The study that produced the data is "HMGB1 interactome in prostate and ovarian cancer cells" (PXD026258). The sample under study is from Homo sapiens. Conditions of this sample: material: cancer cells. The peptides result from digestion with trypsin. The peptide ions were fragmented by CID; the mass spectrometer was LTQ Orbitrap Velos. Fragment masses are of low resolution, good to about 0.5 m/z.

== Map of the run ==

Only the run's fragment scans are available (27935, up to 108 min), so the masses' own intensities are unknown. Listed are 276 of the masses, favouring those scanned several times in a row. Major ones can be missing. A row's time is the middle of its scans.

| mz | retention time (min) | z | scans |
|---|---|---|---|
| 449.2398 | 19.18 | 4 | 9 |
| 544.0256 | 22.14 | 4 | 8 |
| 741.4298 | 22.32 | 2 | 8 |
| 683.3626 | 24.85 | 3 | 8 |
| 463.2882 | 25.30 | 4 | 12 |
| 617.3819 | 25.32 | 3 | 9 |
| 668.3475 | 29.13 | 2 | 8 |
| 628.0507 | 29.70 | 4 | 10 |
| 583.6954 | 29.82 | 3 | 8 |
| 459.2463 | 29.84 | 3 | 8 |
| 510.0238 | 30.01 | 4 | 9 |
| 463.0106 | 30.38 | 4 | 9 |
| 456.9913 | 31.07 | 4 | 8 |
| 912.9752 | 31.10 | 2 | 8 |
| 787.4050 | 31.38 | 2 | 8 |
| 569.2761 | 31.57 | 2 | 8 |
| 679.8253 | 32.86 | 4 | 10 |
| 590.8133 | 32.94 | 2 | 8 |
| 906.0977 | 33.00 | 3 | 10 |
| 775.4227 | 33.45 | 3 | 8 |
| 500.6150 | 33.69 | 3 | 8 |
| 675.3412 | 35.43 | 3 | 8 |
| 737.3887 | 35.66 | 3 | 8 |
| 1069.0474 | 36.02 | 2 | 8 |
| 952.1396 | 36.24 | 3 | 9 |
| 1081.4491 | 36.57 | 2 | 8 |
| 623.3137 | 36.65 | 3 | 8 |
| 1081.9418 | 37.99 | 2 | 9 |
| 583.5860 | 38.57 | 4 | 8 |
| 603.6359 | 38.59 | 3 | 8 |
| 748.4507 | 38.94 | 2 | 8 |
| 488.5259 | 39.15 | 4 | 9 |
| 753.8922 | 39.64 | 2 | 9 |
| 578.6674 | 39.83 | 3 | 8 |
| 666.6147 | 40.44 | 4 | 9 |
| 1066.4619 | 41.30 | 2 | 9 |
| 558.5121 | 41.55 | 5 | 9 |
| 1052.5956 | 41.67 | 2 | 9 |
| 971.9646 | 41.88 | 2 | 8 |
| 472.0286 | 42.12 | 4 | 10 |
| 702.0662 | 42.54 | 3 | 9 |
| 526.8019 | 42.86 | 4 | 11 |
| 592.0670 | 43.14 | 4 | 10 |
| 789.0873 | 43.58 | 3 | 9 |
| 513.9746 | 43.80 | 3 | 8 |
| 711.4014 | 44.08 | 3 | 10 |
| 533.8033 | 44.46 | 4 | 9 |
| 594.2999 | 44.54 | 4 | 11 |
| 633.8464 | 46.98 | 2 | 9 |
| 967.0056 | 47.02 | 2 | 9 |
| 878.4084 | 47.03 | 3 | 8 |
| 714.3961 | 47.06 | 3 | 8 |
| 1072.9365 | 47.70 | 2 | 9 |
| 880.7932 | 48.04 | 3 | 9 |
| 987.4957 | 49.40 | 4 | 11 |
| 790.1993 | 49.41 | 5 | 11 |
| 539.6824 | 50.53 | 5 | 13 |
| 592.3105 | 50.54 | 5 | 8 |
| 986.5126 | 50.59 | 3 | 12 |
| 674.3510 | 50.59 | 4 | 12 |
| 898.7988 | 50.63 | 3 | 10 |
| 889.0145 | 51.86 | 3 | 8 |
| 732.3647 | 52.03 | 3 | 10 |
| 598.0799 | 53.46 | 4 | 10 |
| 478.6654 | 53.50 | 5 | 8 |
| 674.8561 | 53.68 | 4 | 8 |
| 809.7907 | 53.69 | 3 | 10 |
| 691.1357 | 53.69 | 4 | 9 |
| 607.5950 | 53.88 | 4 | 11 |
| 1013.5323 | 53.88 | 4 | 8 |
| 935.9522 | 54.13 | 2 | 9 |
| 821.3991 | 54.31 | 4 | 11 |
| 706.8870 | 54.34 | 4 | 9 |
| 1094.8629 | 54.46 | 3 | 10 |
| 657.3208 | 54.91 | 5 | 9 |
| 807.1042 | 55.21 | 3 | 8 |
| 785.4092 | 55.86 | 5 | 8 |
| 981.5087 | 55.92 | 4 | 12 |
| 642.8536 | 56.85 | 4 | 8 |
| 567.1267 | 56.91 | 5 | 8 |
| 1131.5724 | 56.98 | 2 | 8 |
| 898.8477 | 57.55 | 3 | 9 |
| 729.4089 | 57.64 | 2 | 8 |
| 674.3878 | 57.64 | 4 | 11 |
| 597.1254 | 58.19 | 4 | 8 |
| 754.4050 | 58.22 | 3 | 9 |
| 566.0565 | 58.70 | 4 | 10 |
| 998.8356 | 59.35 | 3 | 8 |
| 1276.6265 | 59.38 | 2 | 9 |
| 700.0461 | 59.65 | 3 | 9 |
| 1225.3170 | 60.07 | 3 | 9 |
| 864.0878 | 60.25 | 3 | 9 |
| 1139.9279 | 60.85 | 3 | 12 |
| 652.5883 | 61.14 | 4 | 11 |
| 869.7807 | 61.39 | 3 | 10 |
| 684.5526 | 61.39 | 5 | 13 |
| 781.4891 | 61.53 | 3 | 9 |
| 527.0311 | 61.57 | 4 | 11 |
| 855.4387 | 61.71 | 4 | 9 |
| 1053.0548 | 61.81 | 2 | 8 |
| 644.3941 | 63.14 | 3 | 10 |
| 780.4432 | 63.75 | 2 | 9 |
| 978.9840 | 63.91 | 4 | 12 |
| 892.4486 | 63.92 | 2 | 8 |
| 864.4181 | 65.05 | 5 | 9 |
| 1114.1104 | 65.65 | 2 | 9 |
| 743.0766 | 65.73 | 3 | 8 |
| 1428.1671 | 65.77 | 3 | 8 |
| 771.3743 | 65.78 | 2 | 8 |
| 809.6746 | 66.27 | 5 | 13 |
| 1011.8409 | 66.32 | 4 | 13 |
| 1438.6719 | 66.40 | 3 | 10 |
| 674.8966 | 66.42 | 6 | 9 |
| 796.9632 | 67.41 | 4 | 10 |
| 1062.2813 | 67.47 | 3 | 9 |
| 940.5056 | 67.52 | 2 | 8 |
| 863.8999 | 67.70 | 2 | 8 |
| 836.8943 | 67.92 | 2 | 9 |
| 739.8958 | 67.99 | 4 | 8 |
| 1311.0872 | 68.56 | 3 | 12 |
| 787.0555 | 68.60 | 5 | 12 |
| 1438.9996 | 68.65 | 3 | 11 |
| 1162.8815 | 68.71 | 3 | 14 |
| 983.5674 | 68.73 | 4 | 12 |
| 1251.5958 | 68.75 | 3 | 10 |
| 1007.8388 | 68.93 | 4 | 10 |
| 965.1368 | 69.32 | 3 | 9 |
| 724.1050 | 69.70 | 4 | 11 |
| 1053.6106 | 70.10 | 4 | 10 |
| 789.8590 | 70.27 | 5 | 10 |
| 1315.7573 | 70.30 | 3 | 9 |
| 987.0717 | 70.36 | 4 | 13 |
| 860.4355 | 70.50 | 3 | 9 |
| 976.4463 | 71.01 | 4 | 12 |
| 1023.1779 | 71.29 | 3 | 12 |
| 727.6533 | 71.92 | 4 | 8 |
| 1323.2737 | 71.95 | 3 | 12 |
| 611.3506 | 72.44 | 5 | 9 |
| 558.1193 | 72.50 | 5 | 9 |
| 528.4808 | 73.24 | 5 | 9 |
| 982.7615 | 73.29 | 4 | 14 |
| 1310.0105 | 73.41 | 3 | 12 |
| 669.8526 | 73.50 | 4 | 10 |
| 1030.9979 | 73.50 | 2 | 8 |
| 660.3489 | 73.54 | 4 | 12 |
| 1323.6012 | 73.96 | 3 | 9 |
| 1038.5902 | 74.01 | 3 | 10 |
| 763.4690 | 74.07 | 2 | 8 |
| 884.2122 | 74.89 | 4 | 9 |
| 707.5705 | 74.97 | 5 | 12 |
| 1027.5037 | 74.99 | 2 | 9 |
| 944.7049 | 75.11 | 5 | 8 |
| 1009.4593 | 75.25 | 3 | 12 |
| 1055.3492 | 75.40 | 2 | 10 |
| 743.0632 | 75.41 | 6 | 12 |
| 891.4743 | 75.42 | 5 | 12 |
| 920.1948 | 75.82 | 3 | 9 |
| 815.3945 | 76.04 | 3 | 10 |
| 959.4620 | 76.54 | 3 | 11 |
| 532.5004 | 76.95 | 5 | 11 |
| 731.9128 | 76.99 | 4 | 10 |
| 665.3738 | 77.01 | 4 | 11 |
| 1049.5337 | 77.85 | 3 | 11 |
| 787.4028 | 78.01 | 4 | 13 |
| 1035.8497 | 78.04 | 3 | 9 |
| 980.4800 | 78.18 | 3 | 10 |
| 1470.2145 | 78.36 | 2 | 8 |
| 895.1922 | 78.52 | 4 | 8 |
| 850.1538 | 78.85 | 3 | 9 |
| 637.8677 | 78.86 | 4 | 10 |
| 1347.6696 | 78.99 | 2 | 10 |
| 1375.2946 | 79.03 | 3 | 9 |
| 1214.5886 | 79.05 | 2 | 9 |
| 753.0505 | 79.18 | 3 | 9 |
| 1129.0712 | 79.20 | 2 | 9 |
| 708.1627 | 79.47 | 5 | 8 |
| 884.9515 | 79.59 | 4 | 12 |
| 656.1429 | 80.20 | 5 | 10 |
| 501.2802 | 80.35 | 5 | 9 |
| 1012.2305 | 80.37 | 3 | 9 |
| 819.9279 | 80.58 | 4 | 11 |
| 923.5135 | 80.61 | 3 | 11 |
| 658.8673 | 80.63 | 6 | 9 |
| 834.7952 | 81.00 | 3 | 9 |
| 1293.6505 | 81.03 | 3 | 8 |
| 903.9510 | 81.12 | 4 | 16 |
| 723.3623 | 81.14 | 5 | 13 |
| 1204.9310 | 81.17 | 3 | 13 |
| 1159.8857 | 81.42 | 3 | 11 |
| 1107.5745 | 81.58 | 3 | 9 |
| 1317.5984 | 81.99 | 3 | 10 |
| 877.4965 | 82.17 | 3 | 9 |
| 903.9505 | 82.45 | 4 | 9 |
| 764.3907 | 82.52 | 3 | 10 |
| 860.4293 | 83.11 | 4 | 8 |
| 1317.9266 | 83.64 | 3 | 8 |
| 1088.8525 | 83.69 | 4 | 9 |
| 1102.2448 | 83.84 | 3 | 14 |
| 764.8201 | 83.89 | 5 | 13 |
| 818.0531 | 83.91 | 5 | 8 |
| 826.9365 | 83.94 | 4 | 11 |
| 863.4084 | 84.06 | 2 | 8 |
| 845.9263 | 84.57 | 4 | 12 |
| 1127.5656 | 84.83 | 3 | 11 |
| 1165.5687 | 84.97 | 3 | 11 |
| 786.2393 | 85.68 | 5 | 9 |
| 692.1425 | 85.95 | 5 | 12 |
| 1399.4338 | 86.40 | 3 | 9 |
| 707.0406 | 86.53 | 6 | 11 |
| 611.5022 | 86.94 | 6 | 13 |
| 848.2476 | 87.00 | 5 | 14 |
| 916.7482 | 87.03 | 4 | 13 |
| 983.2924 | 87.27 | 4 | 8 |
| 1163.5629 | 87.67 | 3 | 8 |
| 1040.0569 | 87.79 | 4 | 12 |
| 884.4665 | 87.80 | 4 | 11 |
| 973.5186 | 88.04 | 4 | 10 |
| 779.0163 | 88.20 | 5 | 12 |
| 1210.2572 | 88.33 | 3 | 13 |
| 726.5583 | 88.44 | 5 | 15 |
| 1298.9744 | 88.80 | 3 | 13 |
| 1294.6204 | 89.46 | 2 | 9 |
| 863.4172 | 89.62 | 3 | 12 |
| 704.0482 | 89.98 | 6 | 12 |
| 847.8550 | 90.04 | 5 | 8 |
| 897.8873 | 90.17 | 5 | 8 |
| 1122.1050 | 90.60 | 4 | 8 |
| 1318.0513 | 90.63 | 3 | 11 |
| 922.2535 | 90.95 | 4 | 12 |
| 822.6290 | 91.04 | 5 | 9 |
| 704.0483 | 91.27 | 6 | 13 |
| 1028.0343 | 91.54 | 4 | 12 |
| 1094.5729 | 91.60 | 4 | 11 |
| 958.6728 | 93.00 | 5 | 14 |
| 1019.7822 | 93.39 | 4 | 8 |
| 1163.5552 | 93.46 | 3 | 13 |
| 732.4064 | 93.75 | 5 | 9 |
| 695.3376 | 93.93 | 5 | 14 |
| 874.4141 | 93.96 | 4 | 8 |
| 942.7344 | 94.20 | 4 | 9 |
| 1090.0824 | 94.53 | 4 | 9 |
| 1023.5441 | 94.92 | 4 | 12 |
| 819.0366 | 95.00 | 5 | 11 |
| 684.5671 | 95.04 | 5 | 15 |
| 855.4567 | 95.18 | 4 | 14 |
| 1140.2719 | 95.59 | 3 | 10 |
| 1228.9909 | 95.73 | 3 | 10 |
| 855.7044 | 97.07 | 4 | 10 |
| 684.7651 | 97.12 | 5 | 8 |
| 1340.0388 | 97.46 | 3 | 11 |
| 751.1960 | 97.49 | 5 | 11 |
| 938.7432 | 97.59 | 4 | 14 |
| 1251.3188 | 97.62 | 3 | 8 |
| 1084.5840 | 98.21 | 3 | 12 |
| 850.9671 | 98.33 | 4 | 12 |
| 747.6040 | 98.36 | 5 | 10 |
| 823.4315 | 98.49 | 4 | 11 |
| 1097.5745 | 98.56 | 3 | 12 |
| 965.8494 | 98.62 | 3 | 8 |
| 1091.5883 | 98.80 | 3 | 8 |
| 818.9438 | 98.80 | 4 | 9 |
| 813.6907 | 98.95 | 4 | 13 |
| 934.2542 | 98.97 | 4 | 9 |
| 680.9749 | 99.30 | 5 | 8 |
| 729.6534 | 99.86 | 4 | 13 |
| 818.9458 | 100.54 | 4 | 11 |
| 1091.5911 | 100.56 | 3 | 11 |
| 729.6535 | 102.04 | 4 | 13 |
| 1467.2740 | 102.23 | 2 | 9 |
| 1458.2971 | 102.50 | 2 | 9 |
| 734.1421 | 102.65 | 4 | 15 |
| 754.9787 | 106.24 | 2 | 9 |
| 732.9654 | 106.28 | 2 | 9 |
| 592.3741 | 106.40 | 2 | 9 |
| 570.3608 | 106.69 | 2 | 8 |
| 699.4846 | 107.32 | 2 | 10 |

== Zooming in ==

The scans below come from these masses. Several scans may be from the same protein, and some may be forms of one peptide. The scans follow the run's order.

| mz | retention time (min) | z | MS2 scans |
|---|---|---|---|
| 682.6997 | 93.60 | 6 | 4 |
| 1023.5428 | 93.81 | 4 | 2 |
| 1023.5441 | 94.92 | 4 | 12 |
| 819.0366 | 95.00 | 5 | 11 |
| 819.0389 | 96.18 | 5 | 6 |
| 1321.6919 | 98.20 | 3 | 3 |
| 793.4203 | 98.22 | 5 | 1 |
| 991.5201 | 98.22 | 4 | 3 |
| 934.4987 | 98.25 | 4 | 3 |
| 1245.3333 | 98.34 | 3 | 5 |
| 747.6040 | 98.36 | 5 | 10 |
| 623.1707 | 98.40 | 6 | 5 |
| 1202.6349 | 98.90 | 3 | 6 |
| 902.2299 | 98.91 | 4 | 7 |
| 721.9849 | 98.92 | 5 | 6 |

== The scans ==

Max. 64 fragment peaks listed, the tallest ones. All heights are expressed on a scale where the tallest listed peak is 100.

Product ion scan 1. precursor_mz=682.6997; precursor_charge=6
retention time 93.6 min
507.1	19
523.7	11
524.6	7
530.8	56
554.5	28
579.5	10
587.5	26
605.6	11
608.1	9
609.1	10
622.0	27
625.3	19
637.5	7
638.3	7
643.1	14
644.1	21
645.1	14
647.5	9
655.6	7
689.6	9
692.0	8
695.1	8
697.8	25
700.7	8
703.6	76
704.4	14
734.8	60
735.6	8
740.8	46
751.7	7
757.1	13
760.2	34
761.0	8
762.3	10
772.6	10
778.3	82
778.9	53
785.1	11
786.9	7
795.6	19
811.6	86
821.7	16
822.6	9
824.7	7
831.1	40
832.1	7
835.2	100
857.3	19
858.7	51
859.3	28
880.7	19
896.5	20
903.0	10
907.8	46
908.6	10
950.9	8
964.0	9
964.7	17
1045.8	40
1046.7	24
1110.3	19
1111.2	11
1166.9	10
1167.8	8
Explained peaks: 835.2 y23+++; 778.3 y21+++; 703.6 b14++; 858.7 y24+++; 907.8 y17++; 740.8 y20+++; 1045.8 y19++; 831.1 b17++; 760.2 b15++; 622.0 b13++; 880.7 b18++; 1110.3 y20++; 795.6 b16++; 757.1 y14++; 579.5 y11++; 1166.9 y21++
Match: GNYAERVGAGAPVYLAAVLEYLTAEILELAGNAARDNKK
How sure: probable, 90%
Not ruled out: nothing close

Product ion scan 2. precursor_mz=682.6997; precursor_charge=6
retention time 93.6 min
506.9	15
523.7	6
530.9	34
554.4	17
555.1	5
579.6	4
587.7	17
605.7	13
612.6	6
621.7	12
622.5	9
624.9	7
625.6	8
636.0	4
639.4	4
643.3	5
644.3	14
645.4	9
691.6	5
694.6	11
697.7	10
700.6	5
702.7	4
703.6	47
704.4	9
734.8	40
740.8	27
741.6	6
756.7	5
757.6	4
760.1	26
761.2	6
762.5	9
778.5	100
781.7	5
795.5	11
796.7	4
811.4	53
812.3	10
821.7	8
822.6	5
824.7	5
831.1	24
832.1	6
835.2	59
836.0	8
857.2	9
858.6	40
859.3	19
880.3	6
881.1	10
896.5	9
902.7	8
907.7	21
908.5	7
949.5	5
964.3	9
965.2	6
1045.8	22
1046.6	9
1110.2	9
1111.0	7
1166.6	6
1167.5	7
Same precursor as scan 1 and at about the same time. Shared peaks include that scan's y17++, y19++, y20++, y20+++, y21++, y21+++, y23+++ and y24+++.
Explained peaks: 778.5 y21+++; 835.2 y23+++; 811.4 y22+++; 703.6 b14++; 858.6 y24+++; 740.8 y20+++; 760.1 b15++; 831.1 b17++; 1045.8 y19++; 907.7 y17++; 621.7 b13++; 795.5 b16++; 697.7 y19+++; 857.2 y16++; 964.3 y18++; 1110.2 y20++; 896.5 y25+++; 1166.6 y21++; 643.3 y5-NH3
Match: GNYAERVGAGAPVYLAAVLEYLTAEILELAGNAARDNKK
How sure: probable, 90%
Not ruled out: nothing close

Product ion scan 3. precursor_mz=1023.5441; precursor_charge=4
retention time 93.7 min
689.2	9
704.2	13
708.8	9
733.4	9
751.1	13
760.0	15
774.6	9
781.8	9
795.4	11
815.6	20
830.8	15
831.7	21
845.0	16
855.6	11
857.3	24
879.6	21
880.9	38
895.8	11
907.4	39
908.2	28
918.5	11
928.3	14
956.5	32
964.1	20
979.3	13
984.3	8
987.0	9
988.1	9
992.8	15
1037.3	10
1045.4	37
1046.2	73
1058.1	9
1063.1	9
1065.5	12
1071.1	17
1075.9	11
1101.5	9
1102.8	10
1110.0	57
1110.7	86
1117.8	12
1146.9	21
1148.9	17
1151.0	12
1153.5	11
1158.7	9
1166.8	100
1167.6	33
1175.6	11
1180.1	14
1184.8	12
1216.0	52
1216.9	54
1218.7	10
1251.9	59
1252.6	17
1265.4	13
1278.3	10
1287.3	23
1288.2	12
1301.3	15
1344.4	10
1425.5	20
Same neutral mass as scan 1, in a different charge state and at about the same time. Shared peaks include scan 1's b15++, b16++, b18++, y17++, y19++, y20++ and y21++.
Explained peaks: 1166.8 y21++; 1251.9 y23++; 1110.0 y20++; 1216.0 y22++; 907.4 y17++; 880.9 b18++; 1045.4 y19++; 1287.3 y24++; 1425.5 y26++; 760.0 b15++; 795.4 b16++; 918.5 b9
Match: GNYAERVGAGAPVYLAAVLEYLTAEILELAGNAARDNKK
How sure: probable, 90%
Not ruled out: nothing close

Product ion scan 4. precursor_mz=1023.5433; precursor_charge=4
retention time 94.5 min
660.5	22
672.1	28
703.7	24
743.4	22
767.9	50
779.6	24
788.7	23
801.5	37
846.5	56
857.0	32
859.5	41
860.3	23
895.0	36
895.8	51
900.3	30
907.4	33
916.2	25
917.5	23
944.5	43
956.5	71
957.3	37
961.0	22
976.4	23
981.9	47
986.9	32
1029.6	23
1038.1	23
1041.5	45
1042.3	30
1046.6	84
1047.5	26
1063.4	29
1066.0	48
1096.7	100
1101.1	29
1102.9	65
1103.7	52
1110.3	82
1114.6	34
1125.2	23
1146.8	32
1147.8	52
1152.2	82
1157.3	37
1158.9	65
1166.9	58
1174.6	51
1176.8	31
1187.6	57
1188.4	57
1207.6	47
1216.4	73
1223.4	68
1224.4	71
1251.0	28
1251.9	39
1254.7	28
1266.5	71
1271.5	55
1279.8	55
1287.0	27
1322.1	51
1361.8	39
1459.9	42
Explained peaks: 1152.2 y21++; 1223.4 y23++; 1102.9 y20++; 1187.6 y22++ or b35+++; 1271.5 y12 or b13; 1279.8 y24++; 1174.6 b12; 1322.1 y38+++; 1066.0 b21++; 944.5 b19++; 859.5 b17++; 895.0 b18++; 788.7 y7; 1029.6 y10
Match: KGNYAERVGAGAPVYLAAVLEYLTAEILELAGNAARDNK
How sure: probable, 90%
Not ruled out: nothing close

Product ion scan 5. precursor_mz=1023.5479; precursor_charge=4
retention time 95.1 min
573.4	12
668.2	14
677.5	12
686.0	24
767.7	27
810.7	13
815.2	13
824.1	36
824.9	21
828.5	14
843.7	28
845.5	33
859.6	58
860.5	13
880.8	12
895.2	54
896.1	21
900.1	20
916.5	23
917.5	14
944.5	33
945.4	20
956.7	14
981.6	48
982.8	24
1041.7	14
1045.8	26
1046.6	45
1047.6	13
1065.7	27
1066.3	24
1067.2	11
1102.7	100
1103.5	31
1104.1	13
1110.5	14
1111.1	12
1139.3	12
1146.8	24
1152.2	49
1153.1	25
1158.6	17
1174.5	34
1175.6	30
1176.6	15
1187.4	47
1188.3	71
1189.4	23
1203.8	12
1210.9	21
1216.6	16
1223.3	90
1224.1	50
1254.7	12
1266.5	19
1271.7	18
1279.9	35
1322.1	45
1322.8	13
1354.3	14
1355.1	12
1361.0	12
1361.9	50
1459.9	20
The same precursor as scan 4. The peaks in common include scan 4's b18++, b19++, b21++, y20++, y21++, y23++, y24++ and y38+++.
Explained peaks: 1102.7 y20++; 1223.3 y23++; 859.6 b17++; 895.2 b18++; 1152.2 y21++; 981.6 y18++; 1187.4 b35+++ or y22++; 1322.1 y38+++; 824.1 b16++; 1279.9 y24++; 1174.5 b12; 944.5 b19++; 845.5 y8; 1175.6 b12 13C; 843.7 y16++; 767.7 b15++; 1065.7 b21++; 686.0 b14++; 916.5 y9; 900.1 y17++; 1271.7 y12 or b13; 1158.6 y11; 1354.3 b26++; 917.5 y9 13C; 1203.8 b23++
Match: KGNYAERVGAGAPVYLAAVLEYLTAEILELAGNAARDNK
How sure: confident, 99%
Not ruled out: nothing close

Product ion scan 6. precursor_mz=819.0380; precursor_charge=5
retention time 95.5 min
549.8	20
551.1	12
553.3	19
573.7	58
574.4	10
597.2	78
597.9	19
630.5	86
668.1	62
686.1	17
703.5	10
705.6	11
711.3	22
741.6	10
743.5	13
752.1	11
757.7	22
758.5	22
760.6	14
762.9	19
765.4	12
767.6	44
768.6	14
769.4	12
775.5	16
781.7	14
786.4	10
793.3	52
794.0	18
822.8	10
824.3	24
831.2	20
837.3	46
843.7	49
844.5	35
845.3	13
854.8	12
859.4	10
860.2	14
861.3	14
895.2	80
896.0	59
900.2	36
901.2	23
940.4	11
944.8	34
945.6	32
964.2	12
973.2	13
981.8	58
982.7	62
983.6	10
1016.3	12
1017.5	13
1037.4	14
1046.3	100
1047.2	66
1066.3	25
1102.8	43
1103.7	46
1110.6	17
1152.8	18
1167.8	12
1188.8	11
The same neutral mass as scan 5, in a different charge state and at about the same time. Shared peaks include scan 5's b14++, b15++, b17++, b18++, b19++, y16++ and y20++.
Explained peaks: 1046.3 y19++; 895.2 b18++; 843.7 y16++; 1103.7 b11; 767.6 b15++; 1102.8 y20++; 944.8 b19++; 686.1 b14++; 859.4 b17++
Match: KGNYAERVGAGAPVYLAAVLEYLTAEILELAGNAARDNK
How sure: probable, 90%
Not ruled out: nothing close

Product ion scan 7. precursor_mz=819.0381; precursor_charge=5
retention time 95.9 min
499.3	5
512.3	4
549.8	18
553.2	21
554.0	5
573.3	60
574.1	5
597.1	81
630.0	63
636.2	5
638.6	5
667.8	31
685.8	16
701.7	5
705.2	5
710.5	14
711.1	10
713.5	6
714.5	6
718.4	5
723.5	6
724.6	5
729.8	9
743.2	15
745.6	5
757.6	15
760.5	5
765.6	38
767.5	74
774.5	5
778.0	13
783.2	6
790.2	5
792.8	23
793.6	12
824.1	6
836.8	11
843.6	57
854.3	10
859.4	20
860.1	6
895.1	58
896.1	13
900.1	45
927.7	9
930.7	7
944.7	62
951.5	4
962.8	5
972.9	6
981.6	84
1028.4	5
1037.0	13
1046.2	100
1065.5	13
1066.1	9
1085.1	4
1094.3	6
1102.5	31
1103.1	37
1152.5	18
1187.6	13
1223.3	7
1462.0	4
Same precursor as scan 6 and at about the same time. The peaks in common include scan 6's b14++, b15++, b17++, b18++, b19++, y16++, y19++ and y20++.
Explained peaks: 1046.2 y19++; 981.6 y18++; 767.5 b15++; 630.0 b19+++; 944.7 b19++; 895.1 b18++; 843.6 y16++; 900.1 y17++; 667.8 b20+++; 1102.5 y20++; 792.8 y15++; 859.4 b17++; 1152.5 y21++; 685.8 b14++; 757.6 y14++; 1037.0 y19-H2O++; 1187.6 y22++ or b35+++; 1065.5 b21++; 836.8 b24+++; 711.1 b21+++; 1223.3 y23++; 824.1 b16++; 1028.4 b10-H2O
Match: KGNYAERVGAGAPVYLAAVLEYLTAEILELAGNAARDNK
How sure: probable, 90%
Not ruled out: nothing close

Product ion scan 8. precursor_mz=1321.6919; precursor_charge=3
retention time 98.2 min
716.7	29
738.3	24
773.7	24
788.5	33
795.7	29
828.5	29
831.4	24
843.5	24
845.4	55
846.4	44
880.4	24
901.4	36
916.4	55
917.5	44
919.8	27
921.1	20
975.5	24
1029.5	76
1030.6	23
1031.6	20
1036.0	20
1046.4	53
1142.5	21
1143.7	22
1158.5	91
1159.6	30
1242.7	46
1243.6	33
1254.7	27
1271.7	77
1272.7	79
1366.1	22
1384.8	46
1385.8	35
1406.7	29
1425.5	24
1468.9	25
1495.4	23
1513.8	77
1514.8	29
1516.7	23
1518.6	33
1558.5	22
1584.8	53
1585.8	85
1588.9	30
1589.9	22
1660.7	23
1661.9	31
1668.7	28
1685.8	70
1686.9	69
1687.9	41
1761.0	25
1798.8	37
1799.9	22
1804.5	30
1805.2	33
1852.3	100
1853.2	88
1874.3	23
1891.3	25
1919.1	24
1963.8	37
Relative to scan 4, the neutral mass is about 128.09 Da lighter. The peaks in common include that scan's y7 and y10. Shifted by that mass, divided by the ion's charge: that scan's b12 to 1046.4 (b11 here), b17++ to 795.7 (b16++ here), b19++ to 880.4 (b18++ here).
Explained peaks: 1852.3 b36++; 1158.5 y11; 1513.8 y14; 1271.7 y12; 1029.5 y10; 1685.8 y16; 1686.9 y16 13C; 916.4 y9; 845.4 y8; 1046.4 b11; 1584.8 y15; 1384.8 y13; 1242.7 b13; 1798.8 y17; 901.4 b9-NH3; 1385.8 y13 13C; 788.5 y7; 1243.6 b13 13C; 1159.6 y11 13C; 1514.8 y14 13C; 795.7 b16++; 843.5 y16++; 880.4 b18++; 975.5 b10; 1030.6 y10 13C; 1799.9 y17 13C
Match: GNYAERVGAGAPVYLAAVLEYLTAEILELAGNAARDNK
How sure: confident, 99%
Not ruled out: nothing close

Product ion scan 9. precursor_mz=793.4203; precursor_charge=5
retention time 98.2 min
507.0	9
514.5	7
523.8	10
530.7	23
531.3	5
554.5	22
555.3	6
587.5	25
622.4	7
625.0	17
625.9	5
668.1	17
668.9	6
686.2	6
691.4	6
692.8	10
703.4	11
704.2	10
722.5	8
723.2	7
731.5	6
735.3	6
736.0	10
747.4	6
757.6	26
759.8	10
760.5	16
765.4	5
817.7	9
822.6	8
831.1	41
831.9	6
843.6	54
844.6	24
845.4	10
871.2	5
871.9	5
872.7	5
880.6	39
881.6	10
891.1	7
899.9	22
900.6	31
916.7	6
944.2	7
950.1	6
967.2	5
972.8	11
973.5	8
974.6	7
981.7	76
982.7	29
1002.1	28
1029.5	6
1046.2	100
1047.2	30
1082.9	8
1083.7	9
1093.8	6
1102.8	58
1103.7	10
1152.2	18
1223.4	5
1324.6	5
Against scan 4, this peptide measures about 128.08 Da lighter. The peaks in common include scan 4's y20++, y21++ and y23++. Moved by the same mass, divided by the ion's charge: that scan's b18++ to 831.1 (b17++ here), b19++ to 880.6 (b18++ here).
Explained peaks: 1046.2 y19++; 981.7 y18++; 1102.8 y20++; 843.6 y16++; 831.1 b17++; 880.6 b18++; 757.6 y14++; 1152.2 y21++; 703.4 b14++; 759.8 b15++; 523.8 b11++; 1082.9 b21++; 973.5 y27+++; 691.4 b6; 1223.4 y23++
Match: GNYAERVGAGAPVYLAAVLEYLTAEILELAGNAARDNK
How sure: probable, 90%
Not ruled out: nothing close

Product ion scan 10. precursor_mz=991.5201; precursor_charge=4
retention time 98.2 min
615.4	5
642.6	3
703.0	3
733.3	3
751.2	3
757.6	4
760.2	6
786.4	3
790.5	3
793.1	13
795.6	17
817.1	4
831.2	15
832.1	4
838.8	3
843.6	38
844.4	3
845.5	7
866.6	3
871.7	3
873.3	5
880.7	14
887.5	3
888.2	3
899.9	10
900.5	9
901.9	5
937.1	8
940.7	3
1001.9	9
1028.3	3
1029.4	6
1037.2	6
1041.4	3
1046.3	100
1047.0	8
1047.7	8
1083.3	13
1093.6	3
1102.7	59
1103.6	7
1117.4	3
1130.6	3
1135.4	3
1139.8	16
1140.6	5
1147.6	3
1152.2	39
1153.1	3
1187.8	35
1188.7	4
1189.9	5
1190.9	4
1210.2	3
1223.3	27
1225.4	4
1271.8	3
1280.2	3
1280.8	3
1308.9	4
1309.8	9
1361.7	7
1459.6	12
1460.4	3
Same neutral mass as scan 8, at another charge and at about the same time. Recurring here: scan 8's b16++, b18++, y8, y12 and y16++.
Explained peaks: 1046.3 y19++; 1102.7 y20++; 1152.2 y21++; 843.6 y16++; 1187.8 y22++; 1223.3 y23++; 795.6 b16++; 1139.8 b22++; 831.2 b17++; 880.7 b18++; 1083.3 b21++; 793.1 y15++; 1459.6 y27++; 899.9 y17++; 1001.9 b20++; 937.1 b19++; 845.5 y8; 1271.8 y12; 790.5 b7
Match: GNYAERVGAGAPVYLAAVLEYLTAEILELAGNAARDNK
How sure: confident, 99%
Not ruled out: nothing close

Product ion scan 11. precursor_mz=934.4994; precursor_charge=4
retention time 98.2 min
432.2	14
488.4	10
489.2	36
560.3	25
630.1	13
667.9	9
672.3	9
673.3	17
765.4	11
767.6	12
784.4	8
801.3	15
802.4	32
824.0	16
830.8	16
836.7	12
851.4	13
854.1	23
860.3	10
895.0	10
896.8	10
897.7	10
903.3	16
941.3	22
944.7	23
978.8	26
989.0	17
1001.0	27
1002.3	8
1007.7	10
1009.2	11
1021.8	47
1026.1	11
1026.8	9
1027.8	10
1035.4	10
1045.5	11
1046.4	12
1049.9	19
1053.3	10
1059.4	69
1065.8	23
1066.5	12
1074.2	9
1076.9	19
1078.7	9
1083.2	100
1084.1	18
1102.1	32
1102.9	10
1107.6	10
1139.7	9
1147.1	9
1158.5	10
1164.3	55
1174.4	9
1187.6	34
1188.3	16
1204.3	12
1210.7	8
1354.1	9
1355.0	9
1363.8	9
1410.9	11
Compared with scan 4, the neutral mass is about 356.18 Da lighter. The peaks in common include that scan's b18++, b19++ and b21++. Moved by the same mass, divided by the ion's charge: scan 4's y7 to 432.2 (y4 here), y10 to 673.3 (y7 here), y23++ to 1045.5 (y20++ here).
Explained peaks: 1083.2 b31+++; 1059.4 b30+++; 1164.3 b34+++; 1021.8 b29+++; 489.2 y5; 1187.6 b35+++; 802.4 y8; 1102.1 y21++ or b32+++; 978.8 b28+++; 560.3 y6; 944.7 b19++; 1065.8 b21++; 673.3 y7; 824.0 b16++; 432.2 y4; 836.7 b24+++; 767.6 b15++; 1046.4 b10; 1410.9 b27++; 1045.5 y20++; 895.0 b18++; 860.3 b25+++; 488.4 b9++; 1147.1 b22++; 1354.1 b26++; 784.4 y8-H2O; 1210.7 y12-H2O
Match: KGNYAERVGAGAPVYLAAVLEYLTAEILELAGN[Deamidated]AAR
How sure: probable, 90%
Not ruled out: nothing close

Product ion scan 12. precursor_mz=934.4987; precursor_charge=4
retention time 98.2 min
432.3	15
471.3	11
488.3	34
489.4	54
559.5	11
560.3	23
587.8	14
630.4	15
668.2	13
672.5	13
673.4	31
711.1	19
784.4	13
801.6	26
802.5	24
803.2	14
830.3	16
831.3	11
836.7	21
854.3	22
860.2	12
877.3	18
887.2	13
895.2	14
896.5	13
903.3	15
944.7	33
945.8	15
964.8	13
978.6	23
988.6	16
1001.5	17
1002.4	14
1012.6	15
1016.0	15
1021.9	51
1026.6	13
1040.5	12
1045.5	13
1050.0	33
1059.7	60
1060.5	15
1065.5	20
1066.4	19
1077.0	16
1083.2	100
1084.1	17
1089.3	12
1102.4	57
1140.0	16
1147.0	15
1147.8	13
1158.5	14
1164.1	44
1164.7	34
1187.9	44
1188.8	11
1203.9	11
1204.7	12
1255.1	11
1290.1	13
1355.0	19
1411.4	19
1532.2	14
Same precursor as scan 11 and at about the same time. Recurring here: that scan's b31+++, b34+++, b35+++, y4, y5, y6, y7 and y20++.
Explained peaks: 1083.2 b31+++; 1059.7 b30+++; 489.4 y5; 1021.9 b29+++; 1187.9 b35+++; 1164.1 b34+++; 488.3 b9++; 944.7 b19++; 673.4 y7; 560.3 y6; 836.7 b24+++; 1065.5 b21++; 711.1 b21+++; 432.3 y4; 630.4 b19+++; 895.2 b18++; 1532.2 b29++; 587.8 b12++; 1290.1 b25++; 784.4 y8-H2O; 1045.5 y20++; 471.3 y5-H2O; 1203.9 b23++
Match: KGNYAERVGAGAPVYLAAVLEYLTAEILELAGN[Deamidated]AAR
How sure: possible, 50%
Not ruled out: KGN[Deamidated]YAERVGAGAPVYLAAVLEYLTAEILELAGNAAR (unlikely, 20%)

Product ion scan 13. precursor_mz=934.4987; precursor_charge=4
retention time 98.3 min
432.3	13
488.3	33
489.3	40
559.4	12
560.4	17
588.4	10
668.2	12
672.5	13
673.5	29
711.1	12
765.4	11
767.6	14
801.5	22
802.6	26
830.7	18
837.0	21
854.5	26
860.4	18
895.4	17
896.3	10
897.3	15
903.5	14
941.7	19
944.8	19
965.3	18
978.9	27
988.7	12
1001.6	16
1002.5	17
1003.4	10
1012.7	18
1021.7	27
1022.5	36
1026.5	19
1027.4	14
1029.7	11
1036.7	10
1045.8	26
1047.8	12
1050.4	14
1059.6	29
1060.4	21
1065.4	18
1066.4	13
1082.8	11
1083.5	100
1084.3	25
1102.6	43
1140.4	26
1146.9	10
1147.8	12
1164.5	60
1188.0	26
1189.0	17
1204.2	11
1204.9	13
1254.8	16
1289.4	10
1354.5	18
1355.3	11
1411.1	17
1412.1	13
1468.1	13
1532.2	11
The same precursor as scan 11 and at about the same time. A modification may sit on another residue here, which would move the fragments between the two sites. The peaks in common include that scan's b18++, b24+++, b27++ and b31+++.
Explained peaks: 1083.5 b31+++; 1102.6 b32+++; 488.3 y5; 801.5 y8; 837.0 b24+++; 1411.1 b27++; 895.4 b18++; 1254.8 b24++; 1001.6 b20++; 1468.1 b28++; 672.5 y7; 1147.8 b22++; 559.4 y6; 668.2 b20+++; 1204.2 b23++; 1532.2 b29++; 588.4 b12++
Match: KGN[Deamidated]YAERVGAGAPVYLAAVLEYLTAEILELAGNAAR
How sure: likely, 80%
Not ruled out: nothing close

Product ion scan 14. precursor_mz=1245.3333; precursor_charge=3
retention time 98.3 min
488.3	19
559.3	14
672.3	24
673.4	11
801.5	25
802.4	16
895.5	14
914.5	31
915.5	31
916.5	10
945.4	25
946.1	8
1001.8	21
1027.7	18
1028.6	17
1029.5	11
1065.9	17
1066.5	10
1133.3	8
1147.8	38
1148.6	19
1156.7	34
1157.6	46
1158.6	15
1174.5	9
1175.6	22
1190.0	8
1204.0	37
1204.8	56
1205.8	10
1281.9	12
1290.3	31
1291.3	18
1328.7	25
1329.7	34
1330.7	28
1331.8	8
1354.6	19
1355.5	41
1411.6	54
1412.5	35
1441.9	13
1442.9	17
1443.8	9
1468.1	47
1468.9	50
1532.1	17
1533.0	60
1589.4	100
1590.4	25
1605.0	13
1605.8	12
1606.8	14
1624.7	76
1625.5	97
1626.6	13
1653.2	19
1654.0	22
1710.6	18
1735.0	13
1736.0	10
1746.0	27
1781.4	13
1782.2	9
Relative to scan 11, the neutral mass is about 0.99 Da lighter. Recurring here: scan 11's b18++, b21++ and b26++.
Explained peaks: 1204.0 b23++; 1156.7 y11; 914.5 y9; 1328.7 y13; 801.5 y8; 672.3 y7; 488.3 y5 or b9++; 1354.6 b26++; 1027.7 y10; 1532.1 b29++; 1065.9 b21++; 802.4 y8 13C; 559.3 y6; 895.5 b18++; 1441.9 y14; 1605.0 y15; 1605.8 y15 13C; 673.4 y7 13C; 1174.5 b12
Match: KGNYAERVGAGAPVYLAAVLEYLTAEILELAGNAAR
How sure: probable, 90%
Not ruled out: nothing close

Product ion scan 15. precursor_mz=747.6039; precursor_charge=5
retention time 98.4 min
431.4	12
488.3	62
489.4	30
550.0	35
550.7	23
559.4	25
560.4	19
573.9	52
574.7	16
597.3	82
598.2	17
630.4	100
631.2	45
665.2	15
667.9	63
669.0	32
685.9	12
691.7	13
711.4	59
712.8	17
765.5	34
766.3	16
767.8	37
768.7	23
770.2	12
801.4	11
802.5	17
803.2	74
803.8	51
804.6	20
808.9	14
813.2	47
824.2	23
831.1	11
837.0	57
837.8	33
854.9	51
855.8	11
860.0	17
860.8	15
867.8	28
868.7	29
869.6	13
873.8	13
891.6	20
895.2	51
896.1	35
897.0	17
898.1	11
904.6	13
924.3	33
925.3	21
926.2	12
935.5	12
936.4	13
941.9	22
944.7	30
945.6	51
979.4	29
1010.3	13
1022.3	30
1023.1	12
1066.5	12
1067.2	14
The same neutral mass as scan 14, in a different charge state and at about the same time. Recurring here: that scan's b18++, y6 and y8.
Explained peaks: 597.3 b18+++; 803.2 y15++ or b23+++; 667.9 b20+++; 488.3 y5; 895.2 b18++; 944.7 b19++; 559.4 y6; 824.2 b16++; 431.4 y4; 685.9 b14++; 801.4 y8
Match: KGNYAERVGAGAPVYLAAVLEYLTAEILELAGNAAR
How sure: probable, 90%
Not ruled out: nothing close

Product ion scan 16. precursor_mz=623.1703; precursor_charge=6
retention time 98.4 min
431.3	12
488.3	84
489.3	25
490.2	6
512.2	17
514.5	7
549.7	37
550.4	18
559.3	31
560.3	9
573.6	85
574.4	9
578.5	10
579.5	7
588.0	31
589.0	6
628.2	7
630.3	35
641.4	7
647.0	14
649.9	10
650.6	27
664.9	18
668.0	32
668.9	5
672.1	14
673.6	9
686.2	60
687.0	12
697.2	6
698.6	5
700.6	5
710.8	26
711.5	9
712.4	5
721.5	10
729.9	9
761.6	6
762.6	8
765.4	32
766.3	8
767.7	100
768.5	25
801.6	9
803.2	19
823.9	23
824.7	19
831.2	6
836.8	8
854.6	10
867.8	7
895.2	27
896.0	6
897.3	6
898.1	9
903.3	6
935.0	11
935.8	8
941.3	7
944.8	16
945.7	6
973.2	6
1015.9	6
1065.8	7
The same neutral mass as scan 14, in a different charge state and at about the same time. Shared peaks include that scan's b18++, b21++, y6 and y8.
Explained peaks: 767.7 b15++; 488.3 y5; 686.2 b14++; 630.3 b19+++; 765.4 b22+++; 668.0 b20+++; 559.3 y6; 588.0 b12++; 895.2 b18++; 489.3 y5 13C; 823.9 b16++; 803.2 y15++ or b23+++; 664.9 y13++; 944.8 b19++; 431.3 y4; 721.5 y14++; 801.6 y8; 560.3 y6 13C; 1065.8 b21++; 514.5 y10++
Match: KGNYAERVGAGAPVYLAAVLEYLTAEILELAGNAAR
How sure: confident, 99%
Not ruled out: nothing close

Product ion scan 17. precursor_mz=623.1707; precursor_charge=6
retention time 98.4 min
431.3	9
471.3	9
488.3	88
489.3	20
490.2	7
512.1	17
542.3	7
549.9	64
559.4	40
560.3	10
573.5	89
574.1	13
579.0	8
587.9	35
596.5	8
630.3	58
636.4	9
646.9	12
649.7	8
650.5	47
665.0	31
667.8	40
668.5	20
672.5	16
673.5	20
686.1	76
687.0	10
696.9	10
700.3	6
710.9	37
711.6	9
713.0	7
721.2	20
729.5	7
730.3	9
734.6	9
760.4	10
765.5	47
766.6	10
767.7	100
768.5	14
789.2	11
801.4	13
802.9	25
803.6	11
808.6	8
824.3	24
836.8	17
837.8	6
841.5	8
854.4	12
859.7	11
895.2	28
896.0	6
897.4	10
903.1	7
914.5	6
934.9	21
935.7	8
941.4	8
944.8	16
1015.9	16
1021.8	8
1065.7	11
Same precursor as scan 16 and at about the same time. The peaks in common include that scan's b20+++, b21++, b22+++, y4, y5, y6, y8 and y13++.
Explained peaks: 767.7 b15++; 488.3 y5; 686.1 b14++; 630.3 b19+++; 765.5 b22+++; 667.8 b20+++; 559.4 y6; 710.9 b21+++; 587.9 b12++; 665.0 y13++; 895.2 b18++; 802.9 y15++ or b23+++; 489.3 y5 13C; 944.8 b19++; 672.5 y7; 801.4 y8; 859.7 b17++; 1065.7 b21++; 560.3 y6 13C; 431.3 y4; 636.4 b13++; 471.3 y5-NH3; 542.3 y6-NH3; 914.5 y9
Match: KGNYAERVGAGAPVYLAAVLEYLTAEILELAGNAAR
How sure: confident, 99%
Not ruled out: nothing close

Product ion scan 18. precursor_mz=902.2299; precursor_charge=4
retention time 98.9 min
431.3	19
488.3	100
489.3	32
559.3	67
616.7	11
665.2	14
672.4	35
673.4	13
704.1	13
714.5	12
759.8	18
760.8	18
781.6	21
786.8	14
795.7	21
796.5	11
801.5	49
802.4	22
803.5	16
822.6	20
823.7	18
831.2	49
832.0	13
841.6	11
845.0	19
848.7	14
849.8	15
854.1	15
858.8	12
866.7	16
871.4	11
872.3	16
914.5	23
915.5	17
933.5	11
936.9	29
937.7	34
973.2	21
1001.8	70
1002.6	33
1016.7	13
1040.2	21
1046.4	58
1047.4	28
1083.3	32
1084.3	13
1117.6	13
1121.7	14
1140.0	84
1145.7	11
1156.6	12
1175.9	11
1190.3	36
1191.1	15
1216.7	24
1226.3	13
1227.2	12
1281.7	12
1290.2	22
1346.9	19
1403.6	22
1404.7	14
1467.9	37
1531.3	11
Relative to scan 14, this peptide measures about 128.09 Da lighter. Shared peaks include that scan's y6, y7, y8, y9 and y11. Moved by the same mass, divided by the ion's charge: that scan's b18++ to 831.2 (b17++ here), b21++ to 1001.8 (b20++ here), b23++ to 1140.0 (b22++ here), b26++ to 1290.2 (b25++ here), b29++ to 1467.9 (b28++ here).
Explained peaks: 488.3 y5; 1140.0 b22++; 1001.8 b20++; 559.3 y6; 831.2 b17++; 801.5 y8; 1467.9 b28++; 1190.3 b23++; 672.4 y7; 489.3 y5 13C; 1083.3 b21++; 936.9 b19++; 1216.7 b24-H2O++; 914.5 y9; 1403.6 b27++; 1290.2 b25++; 802.4 y8 13C; 795.7 b16++; 431.3 y4; 1346.9 b26++; 915.5 y9 13C; 673.4 y7 13C; 1156.6 y11; 1145.7 y33+++
Match: GNYAERVGAGAPVYLAAVLEYLTAEILELAGNAAR
How sure: confident, 99%
Not ruled out: nothing close

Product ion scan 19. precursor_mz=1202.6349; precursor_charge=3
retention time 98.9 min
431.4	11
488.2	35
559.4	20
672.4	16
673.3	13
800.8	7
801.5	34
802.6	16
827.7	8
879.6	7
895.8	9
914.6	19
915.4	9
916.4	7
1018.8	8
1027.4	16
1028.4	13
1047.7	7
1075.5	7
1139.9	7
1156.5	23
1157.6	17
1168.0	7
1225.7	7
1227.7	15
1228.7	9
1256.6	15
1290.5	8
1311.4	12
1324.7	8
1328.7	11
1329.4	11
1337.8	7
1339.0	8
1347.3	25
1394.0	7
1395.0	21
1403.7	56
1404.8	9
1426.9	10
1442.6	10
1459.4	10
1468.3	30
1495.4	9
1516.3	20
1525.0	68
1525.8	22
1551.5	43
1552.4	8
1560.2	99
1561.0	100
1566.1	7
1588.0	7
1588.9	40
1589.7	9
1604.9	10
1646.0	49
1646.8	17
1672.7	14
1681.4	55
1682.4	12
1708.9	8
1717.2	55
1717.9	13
Same neutral mass as scan 18, at another charge and at about the same time. The peaks in common include scan 18's b27++, y4, y5, y6, y7, y8, y9 and y11.
Explained peaks: 1560.2 b30++; 1403.7 b27++; 488.2 y5; 801.5 y8; 1156.5 y11; 559.4 y6; 914.6 y9; 1157.6 y11 13C; 802.6 y8 13C; 672.4 y7; 1227.7 y12; 431.4 y4; 1328.7 y13; 1604.9 y15; 915.4 y9 13C; 1228.7 y12 13C; 1290.5 b25++; 1708.9 y33-H2O++; 1337.8 b26-H2O++
Match: GNYAERVGAGAPVYLAAVLEYLTAEILELAGNAAR
How sure: probable, 90%
Not ruled out: nothing close

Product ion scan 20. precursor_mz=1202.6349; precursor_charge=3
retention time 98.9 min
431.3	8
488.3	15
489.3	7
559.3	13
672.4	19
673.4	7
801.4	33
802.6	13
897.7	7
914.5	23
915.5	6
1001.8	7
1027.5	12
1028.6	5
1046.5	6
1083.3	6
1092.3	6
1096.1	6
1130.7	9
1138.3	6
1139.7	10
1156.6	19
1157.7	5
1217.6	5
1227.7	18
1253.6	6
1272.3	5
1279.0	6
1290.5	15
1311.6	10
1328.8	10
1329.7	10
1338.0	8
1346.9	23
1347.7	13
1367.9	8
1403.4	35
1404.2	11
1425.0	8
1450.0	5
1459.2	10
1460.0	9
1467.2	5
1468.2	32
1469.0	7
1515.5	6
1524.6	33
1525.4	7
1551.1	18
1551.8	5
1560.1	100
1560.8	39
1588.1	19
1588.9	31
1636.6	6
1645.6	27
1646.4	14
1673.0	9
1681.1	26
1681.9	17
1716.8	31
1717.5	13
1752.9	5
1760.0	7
Same precursor as scan 19 and at about the same time. The peaks in common include scan 19's y5, y6, y7, y8, y9, y11, y12 and y13.
Explained peaks: 1560.1 b30++; 1403.4 b27++; 1524.6 b29++; 801.4 y8; 1468.2 b28++; 1716.8 b34++; 1645.6 b32++; 1681.1 b33++; 1346.9 b26++; 914.5 y9; 672.4 y7; 1156.6 y11; 1551.1 b30-H2O++; 1227.7 y12; 488.3 y5; 1290.5 b25++; 559.3 y6; 802.6 y8 13C; 1027.5 y10; 1328.8 y13; 1329.7 y13 13C; 1130.7 b22-H2O++; 431.3 y4; 1760.0 b18; 1001.8 b20++; 489.3 y5 13C; 1092.3 y21-H2O++; 1515.5 b29-H2O++; 1046.5 b11; 1083.3 b21++; 915.5 y9 13C; 1028.6 y10 13C; 1157.7 y11 13C
Match: GNYAERVGAGAPVYLAAVLEYLTAEILELAGNAAR
How sure: confident, 99%
Not ruled out: nothing close

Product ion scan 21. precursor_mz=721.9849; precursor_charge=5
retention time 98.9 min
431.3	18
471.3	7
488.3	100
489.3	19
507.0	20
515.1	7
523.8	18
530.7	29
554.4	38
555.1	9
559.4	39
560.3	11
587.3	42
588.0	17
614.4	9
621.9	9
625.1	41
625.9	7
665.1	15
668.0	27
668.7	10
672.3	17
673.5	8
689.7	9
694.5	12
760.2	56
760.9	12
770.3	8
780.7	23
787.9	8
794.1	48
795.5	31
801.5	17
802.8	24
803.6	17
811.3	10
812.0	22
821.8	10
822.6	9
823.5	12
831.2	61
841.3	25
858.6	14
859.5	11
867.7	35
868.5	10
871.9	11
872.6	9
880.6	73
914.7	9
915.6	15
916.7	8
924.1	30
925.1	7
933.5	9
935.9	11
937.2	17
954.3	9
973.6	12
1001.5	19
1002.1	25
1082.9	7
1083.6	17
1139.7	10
The same neutral mass as scan 18, in a different charge state and at about the same time. Shared peaks include that scan's b19++, b20++, y4, y5, y6, y7, y8 and y9.
Explained peaks: 488.3 y5; 880.6 b18++; 831.2 b17++; 760.2 b15++; 559.4 y6; 867.7 y16++; 795.5 b16++; 924.1 y17++; 1001.5 b20++; 489.3 y5 13C; 431.3 y4; 523.8 b11++; 672.3 y7; 937.2 b19++; 801.5 y8; 665.1 y13++; 973.6 y18++; 560.3 y6 13C; 1139.7 b22++ or y11-NH3; 621.9 b13++; 914.7 y9; 471.3 y5-NH3
Match: GNYAERVGAGAPVYLAAVLEYLTAEILELAGNAAR
How sure: confident, 99%
Not ruled out: nothing close

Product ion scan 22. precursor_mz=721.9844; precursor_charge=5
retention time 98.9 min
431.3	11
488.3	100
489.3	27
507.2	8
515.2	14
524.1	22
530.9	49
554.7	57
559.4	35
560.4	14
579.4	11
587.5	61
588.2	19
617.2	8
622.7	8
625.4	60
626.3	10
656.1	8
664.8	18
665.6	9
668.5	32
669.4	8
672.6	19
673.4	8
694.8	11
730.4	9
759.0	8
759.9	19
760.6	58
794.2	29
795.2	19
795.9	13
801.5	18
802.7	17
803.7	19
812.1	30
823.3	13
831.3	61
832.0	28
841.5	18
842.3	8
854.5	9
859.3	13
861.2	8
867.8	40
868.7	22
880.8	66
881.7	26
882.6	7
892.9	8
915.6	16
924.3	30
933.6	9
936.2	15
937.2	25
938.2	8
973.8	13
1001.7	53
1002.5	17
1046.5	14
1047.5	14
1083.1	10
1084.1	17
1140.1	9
Same precursor as scan 21 and at about the same time. The peaks in common include that scan's y4, y5, y6, y7, y8, y16++, y17++ and y18++.
Explained peaks: 488.3 y5; 880.8 b18++; 831.3 b17++; 1001.7 b20++; 867.8 y16++; 559.4 y6; 924.3 y17++; 489.3 y5 13C; 937.2 b19++; 524.1 b11++; 759.9 b15++; 672.6 y7; 801.5 y8; 1046.5 b11; 560.4 y6 13C; 973.8 y18++; 431.3 y4; 1083.1 b21++; 673.4 y7 13C
Match: GNYAERVGAGAPVYLAAVLEYLTAEILELAGNAAR
How sure: probable, 90%
Not ruled out: nothing close

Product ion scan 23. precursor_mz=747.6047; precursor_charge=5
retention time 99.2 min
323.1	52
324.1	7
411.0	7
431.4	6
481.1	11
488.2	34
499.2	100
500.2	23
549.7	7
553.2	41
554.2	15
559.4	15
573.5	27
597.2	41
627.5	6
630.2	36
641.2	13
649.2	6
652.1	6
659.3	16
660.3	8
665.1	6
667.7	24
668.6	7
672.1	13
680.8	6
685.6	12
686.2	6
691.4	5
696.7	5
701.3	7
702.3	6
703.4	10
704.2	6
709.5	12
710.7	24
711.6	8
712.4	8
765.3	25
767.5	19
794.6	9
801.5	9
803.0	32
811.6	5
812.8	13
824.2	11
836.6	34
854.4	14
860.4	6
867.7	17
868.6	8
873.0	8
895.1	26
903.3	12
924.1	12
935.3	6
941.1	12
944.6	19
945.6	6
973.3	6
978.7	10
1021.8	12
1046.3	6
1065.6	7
Same precursor as scan 15. Recurring here: scan 15's b16++, b18++, b18+++, b19++, y4, y5, y6 and y8.
Explained peaks: 597.2 b18+++; 630.2 b19+++; 836.6 b24+++; 488.2 y5; 803.0 b23+++ or y15++; 895.1 b18++; 765.3 b22+++; 944.6 b19++; 767.5 b15++; 867.7 y16++; 559.4 y6; 672.1 y7; 924.1 y17++; 941.1 b27+++; 903.3 b26+++; 1021.8 b29+++; 824.2 b16++; 978.7 b28+++; 801.5 y8; 1065.6 b21++; 431.4 y4
Match: KGNYAERVGAGAPVYLAAVLEYLTAEILELAGNAAR
How sure: confident, 99%
Not ruled out: nothing close

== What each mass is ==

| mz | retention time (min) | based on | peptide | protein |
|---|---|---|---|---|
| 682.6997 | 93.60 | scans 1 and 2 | GNYAERVGAGAPVYLAAVLEYLTAEILELAGNAARDNKK | H2AC6 (or a close relative) |
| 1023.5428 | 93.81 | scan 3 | GNYAERVGAGAPVYLAAVLEYLTAEILELAGNAARDNKK | H2AC6 (or a close relative) |
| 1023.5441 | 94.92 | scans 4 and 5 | KGNYAERVGAGAPVYLAAVLEYLTAEILELAGNAARDNK | H2AC6 (or a close relative) |
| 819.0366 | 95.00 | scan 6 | KGNYAERVGAGAPVYLAAVLEYLTAEILELAGNAARDNK | H2AC6 (or a close relative) |
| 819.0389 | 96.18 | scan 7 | KGNYAERVGAGAPVYLAAVLEYLTAEILELAGNAARDNK | H2AC6 (or a close relative) |
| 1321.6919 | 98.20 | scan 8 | GNYAERVGAGAPVYLAAVLEYLTAEILELAGNAARDNK | H2AC6 (or a close relative) |
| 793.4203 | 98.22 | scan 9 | GNYAERVGAGAPVYLAAVLEYLTAEILELAGNAARDNK | H2AC6 (or a close relative) |
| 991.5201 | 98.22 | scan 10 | GNYAERVGAGAPVYLAAVLEYLTAEILELAGNAARDNK | H2AC6 (or a close relative) |
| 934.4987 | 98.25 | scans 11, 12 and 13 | KGNYAERVGAGAPVYLAAVLEYLTAEILELAGN[Deamidated]AAR | H2AC6 (or a close relative) |
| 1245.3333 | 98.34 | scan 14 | KGNYAERVGAGAPVYLAAVLEYLTAEILELAGNAAR | H2AC6 (or a close relative) |
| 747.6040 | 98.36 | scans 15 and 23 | KGNYAERVGAGAPVYLAAVLEYLTAEILELAGNAAR | H2AC6 (or a close relative) |
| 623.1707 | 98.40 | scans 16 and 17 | KGNYAERVGAGAPVYLAAVLEYLTAEILELAGNAAR | H2AC6 (or a close relative) |
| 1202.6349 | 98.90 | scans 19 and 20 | GNYAERVGAGAPVYLAAVLEYLTAEILELAGNAAR | H2AC6 (or a close relative) |
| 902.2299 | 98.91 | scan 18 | GNYAERVGAGAPVYLAAVLEYLTAEILELAGNAAR | H2AC6 (or a close relative) |
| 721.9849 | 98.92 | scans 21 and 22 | GNYAERVGAGAPVYLAAVLEYLTAEILELAGNAAR | H2AC6 (or a close relative) |

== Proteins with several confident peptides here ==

- Scans 1, 2, 3, 4, 5, 6, 7, 8, 9, 10, 11, 14, 15, 16, 17, 18, 19, 20, 21, 22 and 23: 5 peptides of Histone H2A type 1-C (H2AC6, Q93077). These scans cover residues 37-76 of its 130 residues. Each could also come from a close relative. Scans 12 and 13 may belong here too.